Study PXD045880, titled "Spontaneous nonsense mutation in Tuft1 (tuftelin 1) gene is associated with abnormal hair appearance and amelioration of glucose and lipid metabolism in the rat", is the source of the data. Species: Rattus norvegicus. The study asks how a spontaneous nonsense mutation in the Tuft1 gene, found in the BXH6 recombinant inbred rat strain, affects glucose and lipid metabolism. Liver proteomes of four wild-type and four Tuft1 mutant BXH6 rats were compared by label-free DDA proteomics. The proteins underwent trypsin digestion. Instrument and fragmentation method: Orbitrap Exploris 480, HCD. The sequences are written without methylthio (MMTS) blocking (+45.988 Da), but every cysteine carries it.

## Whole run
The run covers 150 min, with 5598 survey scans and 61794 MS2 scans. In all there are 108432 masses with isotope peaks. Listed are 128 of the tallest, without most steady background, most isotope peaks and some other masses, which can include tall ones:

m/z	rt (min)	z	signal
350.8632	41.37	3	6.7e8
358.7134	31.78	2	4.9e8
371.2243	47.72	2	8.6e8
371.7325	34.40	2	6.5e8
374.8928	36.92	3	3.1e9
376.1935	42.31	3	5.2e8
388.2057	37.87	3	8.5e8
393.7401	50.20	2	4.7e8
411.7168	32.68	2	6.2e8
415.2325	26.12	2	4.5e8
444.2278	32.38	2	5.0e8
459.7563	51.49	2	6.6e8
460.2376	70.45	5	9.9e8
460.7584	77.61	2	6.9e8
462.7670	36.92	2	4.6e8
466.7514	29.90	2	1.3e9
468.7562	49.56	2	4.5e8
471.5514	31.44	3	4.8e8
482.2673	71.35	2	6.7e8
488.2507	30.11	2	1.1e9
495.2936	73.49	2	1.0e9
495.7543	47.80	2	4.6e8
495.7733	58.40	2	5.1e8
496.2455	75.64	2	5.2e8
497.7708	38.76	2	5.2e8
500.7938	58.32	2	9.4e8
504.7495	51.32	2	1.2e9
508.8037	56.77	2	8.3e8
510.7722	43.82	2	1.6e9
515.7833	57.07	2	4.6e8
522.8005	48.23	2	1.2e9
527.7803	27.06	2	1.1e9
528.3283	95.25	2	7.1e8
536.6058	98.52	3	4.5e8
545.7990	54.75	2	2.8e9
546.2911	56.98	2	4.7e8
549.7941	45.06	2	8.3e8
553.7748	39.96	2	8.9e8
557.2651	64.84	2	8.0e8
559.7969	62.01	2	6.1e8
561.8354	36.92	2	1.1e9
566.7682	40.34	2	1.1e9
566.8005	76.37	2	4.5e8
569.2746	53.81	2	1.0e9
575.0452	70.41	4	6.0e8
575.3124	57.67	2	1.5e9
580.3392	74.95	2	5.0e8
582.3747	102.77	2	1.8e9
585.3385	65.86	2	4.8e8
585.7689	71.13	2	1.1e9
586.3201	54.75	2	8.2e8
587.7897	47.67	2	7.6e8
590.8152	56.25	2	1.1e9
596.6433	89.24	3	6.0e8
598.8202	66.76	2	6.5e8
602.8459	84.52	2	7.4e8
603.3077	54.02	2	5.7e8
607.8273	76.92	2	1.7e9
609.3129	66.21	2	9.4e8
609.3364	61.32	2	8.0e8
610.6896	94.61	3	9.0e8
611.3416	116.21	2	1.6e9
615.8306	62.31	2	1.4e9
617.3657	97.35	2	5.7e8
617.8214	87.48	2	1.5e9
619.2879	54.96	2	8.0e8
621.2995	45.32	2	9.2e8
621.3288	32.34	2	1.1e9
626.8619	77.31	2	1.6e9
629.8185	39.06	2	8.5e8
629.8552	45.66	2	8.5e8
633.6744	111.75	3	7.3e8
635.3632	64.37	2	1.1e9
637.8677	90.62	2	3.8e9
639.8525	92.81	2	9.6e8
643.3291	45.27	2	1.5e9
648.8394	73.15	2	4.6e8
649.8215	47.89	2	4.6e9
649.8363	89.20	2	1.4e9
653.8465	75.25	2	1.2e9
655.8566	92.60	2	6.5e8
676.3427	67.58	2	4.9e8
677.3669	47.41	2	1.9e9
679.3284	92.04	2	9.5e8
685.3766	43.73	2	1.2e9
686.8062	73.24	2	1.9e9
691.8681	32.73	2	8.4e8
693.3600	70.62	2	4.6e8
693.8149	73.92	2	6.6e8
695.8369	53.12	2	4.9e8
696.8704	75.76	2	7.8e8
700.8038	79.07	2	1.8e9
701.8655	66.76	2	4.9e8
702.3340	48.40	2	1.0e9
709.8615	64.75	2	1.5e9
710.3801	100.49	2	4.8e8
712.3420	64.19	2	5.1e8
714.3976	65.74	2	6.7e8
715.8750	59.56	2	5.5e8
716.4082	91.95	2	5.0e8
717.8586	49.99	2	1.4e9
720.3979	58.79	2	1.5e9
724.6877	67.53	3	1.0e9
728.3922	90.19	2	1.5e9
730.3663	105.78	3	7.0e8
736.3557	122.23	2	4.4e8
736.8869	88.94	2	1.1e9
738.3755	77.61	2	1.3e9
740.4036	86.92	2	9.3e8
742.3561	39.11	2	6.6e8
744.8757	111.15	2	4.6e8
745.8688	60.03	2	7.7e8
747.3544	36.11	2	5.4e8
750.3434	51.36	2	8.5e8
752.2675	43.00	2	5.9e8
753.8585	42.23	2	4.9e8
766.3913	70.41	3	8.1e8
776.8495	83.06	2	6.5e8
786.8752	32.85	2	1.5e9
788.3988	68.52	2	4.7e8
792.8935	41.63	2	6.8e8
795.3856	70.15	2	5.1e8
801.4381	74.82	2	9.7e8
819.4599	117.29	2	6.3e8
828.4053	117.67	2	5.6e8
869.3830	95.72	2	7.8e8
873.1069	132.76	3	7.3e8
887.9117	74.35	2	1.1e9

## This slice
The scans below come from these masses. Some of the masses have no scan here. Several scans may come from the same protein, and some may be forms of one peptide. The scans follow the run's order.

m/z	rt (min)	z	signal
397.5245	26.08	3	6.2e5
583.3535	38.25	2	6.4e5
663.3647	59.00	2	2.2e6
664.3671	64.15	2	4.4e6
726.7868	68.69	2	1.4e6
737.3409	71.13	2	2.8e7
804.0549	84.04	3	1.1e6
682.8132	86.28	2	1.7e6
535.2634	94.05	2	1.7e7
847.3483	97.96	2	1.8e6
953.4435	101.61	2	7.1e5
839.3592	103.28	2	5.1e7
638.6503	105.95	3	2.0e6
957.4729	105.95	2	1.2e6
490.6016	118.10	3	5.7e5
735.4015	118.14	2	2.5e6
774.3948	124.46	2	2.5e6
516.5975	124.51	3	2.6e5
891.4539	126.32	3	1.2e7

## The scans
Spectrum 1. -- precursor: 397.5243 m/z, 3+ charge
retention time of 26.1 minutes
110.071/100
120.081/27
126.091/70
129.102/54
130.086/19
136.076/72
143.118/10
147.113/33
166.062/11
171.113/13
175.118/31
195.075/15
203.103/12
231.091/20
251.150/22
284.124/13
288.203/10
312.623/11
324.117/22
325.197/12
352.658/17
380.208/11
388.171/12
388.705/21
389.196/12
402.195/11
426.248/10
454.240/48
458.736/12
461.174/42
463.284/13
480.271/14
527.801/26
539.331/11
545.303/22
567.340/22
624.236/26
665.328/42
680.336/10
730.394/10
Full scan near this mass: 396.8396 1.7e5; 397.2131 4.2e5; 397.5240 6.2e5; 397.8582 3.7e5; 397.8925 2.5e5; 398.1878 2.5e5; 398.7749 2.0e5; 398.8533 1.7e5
Likeliest peptide: RPAEIYHCR, probability 99%
Protein: Large ribosomal subunit protein uL22m (Mrpl22, P0C2C0)
Identified fragments: y1 at 175.12, y2 at 324.12, y3 at 461.17, y3 2+ at 231.09, y4 at 624.24, y4 2+ at 312.62, b3 at 325.20, b4 at 454.24, b6 at 730.39, a4 at 426.25, immonium H at 110.07, immonium Y at 136.08

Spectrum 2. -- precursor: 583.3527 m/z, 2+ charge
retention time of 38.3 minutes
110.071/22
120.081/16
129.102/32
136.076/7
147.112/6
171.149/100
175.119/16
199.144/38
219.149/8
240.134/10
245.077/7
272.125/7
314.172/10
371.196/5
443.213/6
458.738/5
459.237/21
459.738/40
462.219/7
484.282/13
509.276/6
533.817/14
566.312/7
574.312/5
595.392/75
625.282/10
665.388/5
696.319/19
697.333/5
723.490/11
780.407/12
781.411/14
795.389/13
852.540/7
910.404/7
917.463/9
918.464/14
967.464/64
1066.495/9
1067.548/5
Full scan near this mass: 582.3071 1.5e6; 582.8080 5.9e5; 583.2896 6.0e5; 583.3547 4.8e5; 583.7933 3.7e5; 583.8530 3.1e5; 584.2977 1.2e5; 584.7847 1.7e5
Likeliest peptide: VVDEKPPIIR, probability 99%
Protein: Apoptotic chromatin condensation inducer in the nucleus (Acin1, E9PST5)
Identified fragments: y1 at 175.12, y5 at 595.39, y6 at 723.49, y8 2+ at 484.28, y9 2+ at 533.82, b2 at 199.14, b3 at 314.17, b4 at 443.21, a2 at 171.15, int DE at 245.08

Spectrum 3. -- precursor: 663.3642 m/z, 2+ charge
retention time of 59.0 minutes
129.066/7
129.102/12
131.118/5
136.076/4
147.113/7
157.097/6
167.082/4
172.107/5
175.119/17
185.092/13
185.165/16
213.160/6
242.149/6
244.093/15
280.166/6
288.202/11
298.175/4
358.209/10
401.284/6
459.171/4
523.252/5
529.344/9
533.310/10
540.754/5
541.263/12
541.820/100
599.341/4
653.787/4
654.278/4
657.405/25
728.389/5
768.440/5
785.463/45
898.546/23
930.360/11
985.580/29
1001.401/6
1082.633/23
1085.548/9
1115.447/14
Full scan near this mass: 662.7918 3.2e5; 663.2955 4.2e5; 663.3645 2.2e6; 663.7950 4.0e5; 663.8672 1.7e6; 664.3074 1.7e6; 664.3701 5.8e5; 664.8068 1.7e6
Likeliest peptide: AGDPSLQQQLLR, probability 99%
Protein: Protein arginine methyltransferase NDUFAF7, mitochondrial (Ndufaf7, Q5XI79)
Identified fragments: y1 at 175.12, y2 at 288.20, y3 at 401.28, y4 at 529.34, y5 at 657.41, y6 at 785.46, y7 at 898.55, y8 at 985.58, y9 at 1082.63, y9 2+ at 541.82, b2 at 129.07, b3 at 244.09, b6 at 541.26, y6-NH3 at 768.44, y9-NH3 2+ at 533.31, b6-H2O at 523.25, int PS-CO at 157.10, int PS-H2O at 167.08, int PS at 185.09, int LQ at 242.15, int PSL-H2O at 280.17, int PSL at 298.18

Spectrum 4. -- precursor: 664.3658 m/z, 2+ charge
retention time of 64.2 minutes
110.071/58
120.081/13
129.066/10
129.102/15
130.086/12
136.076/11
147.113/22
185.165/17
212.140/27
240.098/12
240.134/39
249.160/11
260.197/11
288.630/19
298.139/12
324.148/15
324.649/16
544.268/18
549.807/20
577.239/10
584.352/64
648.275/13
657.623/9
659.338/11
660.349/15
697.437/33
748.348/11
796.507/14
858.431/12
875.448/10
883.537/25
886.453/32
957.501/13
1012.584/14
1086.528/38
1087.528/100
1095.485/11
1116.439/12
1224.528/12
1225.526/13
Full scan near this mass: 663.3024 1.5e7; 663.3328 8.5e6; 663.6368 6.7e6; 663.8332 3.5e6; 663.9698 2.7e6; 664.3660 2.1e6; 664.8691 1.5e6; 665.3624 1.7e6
Likeliest peptide: VSEESVLPLAQR, probability 90%
Protein: Apoptotic chromatin condensation inducer in the nucleus (Acin1, E9PST5)
Identified fragments: y5 at 584.35, y6 at 697.44, y7 at 796.51, y8 at 883.54, y9 at 1012.58, b3-H2O at 298.14

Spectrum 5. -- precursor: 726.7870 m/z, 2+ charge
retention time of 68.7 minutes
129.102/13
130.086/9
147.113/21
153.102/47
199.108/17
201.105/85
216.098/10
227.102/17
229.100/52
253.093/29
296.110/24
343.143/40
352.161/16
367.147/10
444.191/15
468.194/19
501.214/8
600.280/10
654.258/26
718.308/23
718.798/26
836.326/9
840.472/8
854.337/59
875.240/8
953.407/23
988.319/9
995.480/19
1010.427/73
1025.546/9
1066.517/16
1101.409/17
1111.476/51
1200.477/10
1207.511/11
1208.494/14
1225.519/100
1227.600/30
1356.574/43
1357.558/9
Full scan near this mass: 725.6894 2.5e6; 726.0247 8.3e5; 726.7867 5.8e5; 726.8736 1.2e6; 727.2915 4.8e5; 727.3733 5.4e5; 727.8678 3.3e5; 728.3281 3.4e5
Likeliest peptide: DHVLLCEGEDCK, probability 90%
Protein: Jupiter microtubule associated homolog 2 (Jpt2, Q5BK20)
Identified fragments: y1 at 147.11, y2 at 296.11, y7 at 875.24, y8 at 988.32, y9 at 1101.41, y10 at 1200.48, b2 at 253.09, b3 at 352.16, y1-H2O at 129.10, y1-NH3 at 130.09

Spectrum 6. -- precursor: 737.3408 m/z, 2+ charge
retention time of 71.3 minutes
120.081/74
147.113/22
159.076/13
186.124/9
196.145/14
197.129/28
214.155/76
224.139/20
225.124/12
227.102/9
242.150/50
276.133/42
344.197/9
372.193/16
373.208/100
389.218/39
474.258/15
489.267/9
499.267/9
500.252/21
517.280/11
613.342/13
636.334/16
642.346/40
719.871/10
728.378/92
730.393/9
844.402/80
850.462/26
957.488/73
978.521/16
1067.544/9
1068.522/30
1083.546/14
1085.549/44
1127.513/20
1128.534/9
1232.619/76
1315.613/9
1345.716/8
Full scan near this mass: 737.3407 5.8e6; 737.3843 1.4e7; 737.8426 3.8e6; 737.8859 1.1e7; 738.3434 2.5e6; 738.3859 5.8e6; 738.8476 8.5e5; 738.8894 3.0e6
Likeliest peptide: ASSTCQLTFENVK, probability 99%
Protein: Short/branched chain specific acyl-CoA dehydrogenase, mitochondrial (Acadsb, P70584)
Identified fragments: y1 at 147.11, y4 at 489.27, y5 at 636.33, y7 at 850.46, y8 at 978.52, y9 at 1127.51, y11 at 1315.61, b2 at 159.08, immonium F at 120.08

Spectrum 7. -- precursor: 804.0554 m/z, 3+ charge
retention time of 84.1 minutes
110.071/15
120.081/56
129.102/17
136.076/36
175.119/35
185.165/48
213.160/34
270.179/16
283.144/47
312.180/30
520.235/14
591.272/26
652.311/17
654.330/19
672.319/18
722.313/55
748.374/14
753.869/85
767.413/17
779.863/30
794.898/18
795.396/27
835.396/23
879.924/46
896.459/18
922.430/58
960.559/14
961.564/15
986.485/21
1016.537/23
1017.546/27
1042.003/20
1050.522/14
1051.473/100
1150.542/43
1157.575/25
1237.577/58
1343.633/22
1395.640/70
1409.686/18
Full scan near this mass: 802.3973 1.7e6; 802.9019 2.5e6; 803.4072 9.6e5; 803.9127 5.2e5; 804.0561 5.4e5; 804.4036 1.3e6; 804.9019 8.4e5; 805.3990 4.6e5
Likeliest peptide: FYQNVSISQGEGGFEINLDHR, probability 99%
Protein: ATP synthase mitochondrial F1 complex assembly factor 2 (Atpaf2, A0ABK0LH14)
Identified fragments: y1 at 175.12, y2 at 312.18, y5 at 654.33, y6 at 767.41, y7 at 896.46, y10 at 1157.58, y12 at 1343.63, y12 2+ at 672.32, y14 2+ at 779.86, y16 2+ at 879.92, y18 2+ at 986.49, y19 2+ at 1050.52, b5 at 652.31, y19-NH3 2+ at 1042.00, b6-NH3 at 722.31, b7-NH3 at 835.40, b8-NH3 at 922.43, a2 at 283.14, immonium H at 110.07, immonium F at 120.08, immonium Y at 136.08

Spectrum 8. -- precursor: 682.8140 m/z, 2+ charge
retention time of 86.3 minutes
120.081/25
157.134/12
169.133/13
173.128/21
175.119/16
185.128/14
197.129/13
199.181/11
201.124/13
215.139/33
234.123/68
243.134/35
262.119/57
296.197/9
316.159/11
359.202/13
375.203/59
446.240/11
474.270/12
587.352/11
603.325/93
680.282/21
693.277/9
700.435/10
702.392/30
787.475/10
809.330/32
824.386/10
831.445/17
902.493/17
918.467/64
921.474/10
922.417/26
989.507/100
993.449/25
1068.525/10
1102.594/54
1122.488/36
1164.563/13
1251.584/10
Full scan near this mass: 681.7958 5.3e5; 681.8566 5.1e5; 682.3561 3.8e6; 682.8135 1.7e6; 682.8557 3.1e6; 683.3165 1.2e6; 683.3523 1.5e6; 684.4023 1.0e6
Likeliest peptide: LEEALENLCER, probability 99%
Protein: Canopy 4 homolog (Zebrafish) (Cnpy4, B1WC84)
Identified fragments: y1 at 175.12, y5 at 680.28, y6 at 809.33, y7 at 922.42, y8 at 993.45, y9 at 1122.49, b2 at 243.13, a2 at 215.14
Further peaks fit a co-eluting peptide: SLDM(+15.99)DSIIAEVR, 2+, precursor 682.85. Ions: b2 at 201.12, y4 at 474.27, y5 at 587.35, y6 at 700.44, y8 at 902.49, y10 at 1164.56

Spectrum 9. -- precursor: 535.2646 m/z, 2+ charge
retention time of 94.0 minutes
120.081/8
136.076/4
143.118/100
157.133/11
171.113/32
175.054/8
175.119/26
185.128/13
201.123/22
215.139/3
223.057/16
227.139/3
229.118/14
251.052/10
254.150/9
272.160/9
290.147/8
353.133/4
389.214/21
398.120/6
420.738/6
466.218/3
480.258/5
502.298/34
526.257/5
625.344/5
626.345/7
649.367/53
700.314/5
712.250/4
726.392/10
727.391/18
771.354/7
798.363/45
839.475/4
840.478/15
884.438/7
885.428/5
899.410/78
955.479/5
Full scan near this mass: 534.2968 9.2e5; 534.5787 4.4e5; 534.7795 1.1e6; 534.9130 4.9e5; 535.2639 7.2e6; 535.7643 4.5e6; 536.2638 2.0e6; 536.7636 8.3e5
Likeliest peptide: GITCFLVDR, probability 99%
Protein: Short/branched chain specific acyl-CoA dehydrogenase, mitochondrial (Acadsb, P70584)
Identified fragments: y1 at 175.12, y2 at 290.15, y3 at 389.21, y4 at 502.30, y5 at 649.37, y6 at 798.36, y7 at 899.41, b2 at 171.11, b3 at 272.16, b3-H2O at 254.15, a2 at 143.12, precursor-H2O 2+ at 526.26, int IT at 215.14, int TC-CO at 223.06, int TC at 251.05, int TCF at 398.12, immonium F at 120.08

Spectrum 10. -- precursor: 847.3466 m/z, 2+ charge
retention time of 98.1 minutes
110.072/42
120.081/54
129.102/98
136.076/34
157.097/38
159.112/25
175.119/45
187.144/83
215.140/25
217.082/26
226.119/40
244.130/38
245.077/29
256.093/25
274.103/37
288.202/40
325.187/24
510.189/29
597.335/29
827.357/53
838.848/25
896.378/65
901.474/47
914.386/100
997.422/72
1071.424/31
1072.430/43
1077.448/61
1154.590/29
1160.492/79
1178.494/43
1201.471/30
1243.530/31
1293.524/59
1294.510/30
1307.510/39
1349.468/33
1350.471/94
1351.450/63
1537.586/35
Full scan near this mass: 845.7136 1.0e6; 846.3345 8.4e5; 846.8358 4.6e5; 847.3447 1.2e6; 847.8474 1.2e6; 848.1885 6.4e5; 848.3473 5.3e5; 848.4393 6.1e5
Likeliest peptide: GTDIM(+15.99)YTGTLDCWR, probability 90%
Protein: ADP/ATP translocase 2 (Slc25a5, Q09073)
Identified fragments: y1 at 175.12, y3 at 510.19, y7 at 896.38, y8 at 997.42, y9 at 1160.49, y10 at 1307.51, b3 at 274.10, y10-CH4SO at 1243.53, b3-H2O at 256.09, precursor-NH3 2+ at 838.85, immonium Y at 136.08

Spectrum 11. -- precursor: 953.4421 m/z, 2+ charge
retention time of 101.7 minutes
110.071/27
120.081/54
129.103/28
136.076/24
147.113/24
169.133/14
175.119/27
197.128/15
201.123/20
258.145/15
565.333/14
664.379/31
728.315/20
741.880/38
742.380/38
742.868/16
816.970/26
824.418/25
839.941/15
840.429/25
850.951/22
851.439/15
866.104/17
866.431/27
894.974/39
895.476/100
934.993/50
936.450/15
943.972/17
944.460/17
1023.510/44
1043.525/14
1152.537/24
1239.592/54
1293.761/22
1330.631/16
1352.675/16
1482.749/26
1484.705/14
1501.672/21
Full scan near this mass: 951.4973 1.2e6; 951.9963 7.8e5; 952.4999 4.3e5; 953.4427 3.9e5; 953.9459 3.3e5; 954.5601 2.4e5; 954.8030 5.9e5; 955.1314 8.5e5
Likeliest peptide: LGSFCLSEAGAGSDSFALK, probability 99%
Protein: Short/branched chain specific acyl-CoA dehydrogenase, mitochondrial (Acadsb, P70584)
Identified fragments: y1 at 147.11, y5 at 565.33, y8 at 824.42, y11 at 1023.51, y12 at 1152.54, y13 at 1239.59, y14 at 1352.68, y15 at 1501.67, b3 at 258.15, y1-H2O at 129.10, immonium F at 120.08

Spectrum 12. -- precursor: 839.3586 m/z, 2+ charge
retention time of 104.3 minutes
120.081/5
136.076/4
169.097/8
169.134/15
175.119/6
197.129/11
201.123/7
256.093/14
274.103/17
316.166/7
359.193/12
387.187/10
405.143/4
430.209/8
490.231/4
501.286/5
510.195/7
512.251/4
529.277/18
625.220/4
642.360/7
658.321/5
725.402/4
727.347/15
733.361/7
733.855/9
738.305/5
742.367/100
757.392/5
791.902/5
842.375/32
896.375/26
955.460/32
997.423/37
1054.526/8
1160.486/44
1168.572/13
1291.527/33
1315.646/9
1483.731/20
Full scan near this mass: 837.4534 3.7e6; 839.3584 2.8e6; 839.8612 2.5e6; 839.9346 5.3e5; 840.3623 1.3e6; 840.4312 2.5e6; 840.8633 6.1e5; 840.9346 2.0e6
Against scan 10, this peptide measures about 15.98 Da lighter. Recurring here: that scan's b3, y1, y3, y7, y8 and y9. Shifted by that mass: that scan's y10 to 1291.53.
Likeliest peptide: GTDIMYTGTLDCWR, probability 99%
Protein: ADP/ATP translocase 2 (Slc25a5, Q09073)
Identified fragments: y1 at 175.12, y3 at 510.20, y4 at 625.22, y5 at 738.31, y7 at 896.38, y8 at 997.42, y9 at 1160.49, y10 at 1291.53, b3 at 274.10, b4 at 387.19, b3-H2O at 256.09, a4 at 359.19, immonium Y at 136.08

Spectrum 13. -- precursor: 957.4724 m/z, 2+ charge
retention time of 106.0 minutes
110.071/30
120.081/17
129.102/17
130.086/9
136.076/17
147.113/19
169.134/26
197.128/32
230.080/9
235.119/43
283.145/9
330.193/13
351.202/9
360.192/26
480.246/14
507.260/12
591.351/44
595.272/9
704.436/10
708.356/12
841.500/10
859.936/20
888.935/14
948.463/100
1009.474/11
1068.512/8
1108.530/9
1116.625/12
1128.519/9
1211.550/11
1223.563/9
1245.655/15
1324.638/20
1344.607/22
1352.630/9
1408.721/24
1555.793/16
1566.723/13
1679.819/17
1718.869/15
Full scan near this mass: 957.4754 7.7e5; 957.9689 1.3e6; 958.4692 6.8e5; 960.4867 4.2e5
Likeliest peptide: HPLTLEDVWDIDEGFK, probability 99%
Protein: ATP-binding cassette sub-family C member 2 (Abcc2, Q63120)
Identified fragments: y1 at 147.11, y3 at 351.20, y4 at 480.25, y5 at 595.27, y6 at 708.36, y8 at 1009.47, y9 at 1108.53, y10 at 1223.56, y13 at 1566.72, y14 at 1679.82, y15 2+ at 888.94, b2 at 235.12, y1-H2O at 129.10, y1-NH3 at 130.09, b3-H2O at 330.19, precursor-H2O 2+ at 948.46, immonium H at 110.07, immonium F at 120.08

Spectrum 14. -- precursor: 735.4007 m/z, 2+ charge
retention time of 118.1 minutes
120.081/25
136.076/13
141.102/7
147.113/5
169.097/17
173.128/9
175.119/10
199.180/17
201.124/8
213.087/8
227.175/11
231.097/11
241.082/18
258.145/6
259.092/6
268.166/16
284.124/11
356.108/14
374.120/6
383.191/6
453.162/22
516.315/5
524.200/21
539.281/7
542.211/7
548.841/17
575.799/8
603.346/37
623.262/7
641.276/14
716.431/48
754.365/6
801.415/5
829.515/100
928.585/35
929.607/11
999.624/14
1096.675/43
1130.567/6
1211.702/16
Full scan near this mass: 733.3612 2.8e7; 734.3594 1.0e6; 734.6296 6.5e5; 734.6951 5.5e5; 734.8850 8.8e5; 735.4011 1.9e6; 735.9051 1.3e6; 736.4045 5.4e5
Likeliest peptide: EEDPAVLISEVLR, probability 99%
Protein: Mitochondrial fission regulator 1-like (Mtfr1l, Q5XII9)
Identified fragments: y1 at 175.12, y4 at 516.32, y5 at 603.35, y6 at 716.43, y7 at 829.52, y8 at 928.59, y9 at 999.62, y10 at 1096.68, y10 2+ at 548.84, y11 at 1211.70, b2 at 259.09, b3 at 374.12, b5 at 542.21, b6 at 641.28, b7 at 754.37, b2-H2O at 241.08, b3-H2O at 356.11, b4-H2O at 453.16, b5-H2O at 524.20, b6-H2O at 623.26, a2 at 231.10, int PA-CO at 141.10, int PA at 169.10, int IS-CO at 173.13, int LI-CO at 199.18, int IS at 201.12, int DP at 213.09, int LI at 227.18, int PAV at 268.17, int DPA at 284.12, int DPAV at 383.19

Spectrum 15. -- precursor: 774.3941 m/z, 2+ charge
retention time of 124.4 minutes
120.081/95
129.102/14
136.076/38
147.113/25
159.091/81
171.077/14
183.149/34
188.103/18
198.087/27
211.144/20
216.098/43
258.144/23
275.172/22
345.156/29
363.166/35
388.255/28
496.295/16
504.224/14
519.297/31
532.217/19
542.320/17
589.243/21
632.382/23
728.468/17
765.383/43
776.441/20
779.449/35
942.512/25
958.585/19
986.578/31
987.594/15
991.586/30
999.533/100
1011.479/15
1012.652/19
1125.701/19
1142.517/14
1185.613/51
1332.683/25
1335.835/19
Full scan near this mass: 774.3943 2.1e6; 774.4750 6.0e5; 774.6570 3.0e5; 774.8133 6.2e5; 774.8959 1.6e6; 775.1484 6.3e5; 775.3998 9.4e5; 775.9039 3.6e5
Likeliest peptide: QSFWGYFLMLQK, probability 99%
Protein: UDP-glucuronosyltransferase (Ugt2b34l1, F1LTB8)
Identified fragments: y1 at 147.11, y2 at 275.17, y3 at 388.26, y4 at 519.30, y5 at 632.38, y6 at 779.45, y7 at 942.51, y8 at 999.53, y9 at 1185.61, y10 at 1332.68, b2 at 216.10, b3 at 363.17, y1-H2O at 129.10, y2-NH3 at 258.14, b2-H2O at 198.09, b3-H2O at 345.16, b4-NH3 at 532.22, b5-NH3 at 589.24, b8-H2O at 1011.48, b9-H2O at 1142.52, a2 at 188.10, precursor-H2O 2+ at 765.38, immonium F at 120.08, immonium Y at 136.08, immonium W at 159.09

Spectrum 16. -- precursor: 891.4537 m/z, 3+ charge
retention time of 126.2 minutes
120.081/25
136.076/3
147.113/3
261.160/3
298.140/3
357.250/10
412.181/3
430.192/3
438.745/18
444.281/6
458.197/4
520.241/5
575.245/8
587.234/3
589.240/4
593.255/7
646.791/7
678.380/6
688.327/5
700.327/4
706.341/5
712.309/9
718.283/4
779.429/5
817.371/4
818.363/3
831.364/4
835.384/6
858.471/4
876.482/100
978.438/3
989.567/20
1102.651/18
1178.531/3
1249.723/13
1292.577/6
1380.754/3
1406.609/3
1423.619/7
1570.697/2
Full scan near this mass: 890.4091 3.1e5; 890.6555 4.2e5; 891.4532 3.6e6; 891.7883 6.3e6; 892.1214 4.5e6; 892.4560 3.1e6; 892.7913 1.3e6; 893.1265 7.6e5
Likeliest peptide: ESVNYLESQQNMFLIPTSFSPLK, probability 99%
Protein: Nipsnap homolog 3A (C. elegans) (Nipsnap3b, A0A8I6G695)
Identified fragments: y1 at 147.11, y3 at 357.25, y4 at 444.28, y6 at 678.38, y7 at 779.43, y8 at 876.48, y8 2+ at 438.75, y9 at 989.57, y10 at 1102.65, y11 at 1249.72, y12 at 1380.75, b4 at 430.19, b5 at 593.26, b6 at 706.34, b7 at 835.38, b10 at 1178.53, b11 at 1292.58, b12 at 1423.62, b13 at 1570.70, y8-H2O at 858.47, b3-H2O at 298.14, b4-H2O at 412.18, b5-H2O at 575.25, b6-H2O at 688.33, b7-H2O at 817.37, b7-NH3 at 818.36, int FL at 261.16, int SQQN at 458.20, int NYLE at 520.24, immonium F at 120.08, immonium Y at 136.08

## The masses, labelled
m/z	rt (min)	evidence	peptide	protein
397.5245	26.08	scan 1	RPAEIYHCR	Mrpl22
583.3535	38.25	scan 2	VVDEKPPIIR	Acin1
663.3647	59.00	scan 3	AGDPSLQQQLLR	Ndufaf7
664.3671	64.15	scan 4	VSEESVLPLAQR	Acin1
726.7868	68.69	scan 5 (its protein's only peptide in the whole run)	DHVLLCEGEDCK	Jpt2 (rests on one peptide)
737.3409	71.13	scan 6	ASSTCQLTFENVK	Acadsb
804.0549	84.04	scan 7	FYQNVSISQGEGGFEINLDHR	Atpaf2
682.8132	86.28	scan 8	LEEALENLCER	Cnpy4
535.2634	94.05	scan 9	GITCFLVDR	Acadsb
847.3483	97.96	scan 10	GTDIM(+15.99)YTGTLDCWR	Slc25a5
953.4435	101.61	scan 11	LGSFCLSEAGAGSDSFALK	Acadsb
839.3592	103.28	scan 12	GTDIMYTGTLDCWR	Slc25a5
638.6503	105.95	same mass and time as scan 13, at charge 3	HPLTLEDVWDIDEGFK	Abcc2
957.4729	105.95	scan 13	HPLTLEDVWDIDEGFK	Abcc2
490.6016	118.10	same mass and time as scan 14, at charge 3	EEDPAVLISEVLR	Mtfr1l
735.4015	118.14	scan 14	EEDPAVLISEVLR	Mtfr1l
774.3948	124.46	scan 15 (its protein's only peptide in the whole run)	QSFWGYFLMLQK	Ugt2b34l1 (rests on one peptide)
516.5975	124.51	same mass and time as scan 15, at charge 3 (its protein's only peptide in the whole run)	QSFWGYFLMLQK	Ugt2b34l1 (rests on one peptide)
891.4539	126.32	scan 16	ESVNYLESQQNMFLIPTSFSPLK	Nipsnap3b

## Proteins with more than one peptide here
- Scans 2 and 4: 2 peptides of Apoptotic chromatin condensation inducer in the nucleus (Acin1, E9PST5). These scans cover residues 320-329 and 496-507 of its 1339 residues.
- Scans 6, 9 and 11: 3 peptides of Short/branched chain specific acyl-CoA dehydrogenase, mitochondrial (Acadsb, P70584). These scans cover residues 171-189, 231-239 and 257-269 of its 432 residues.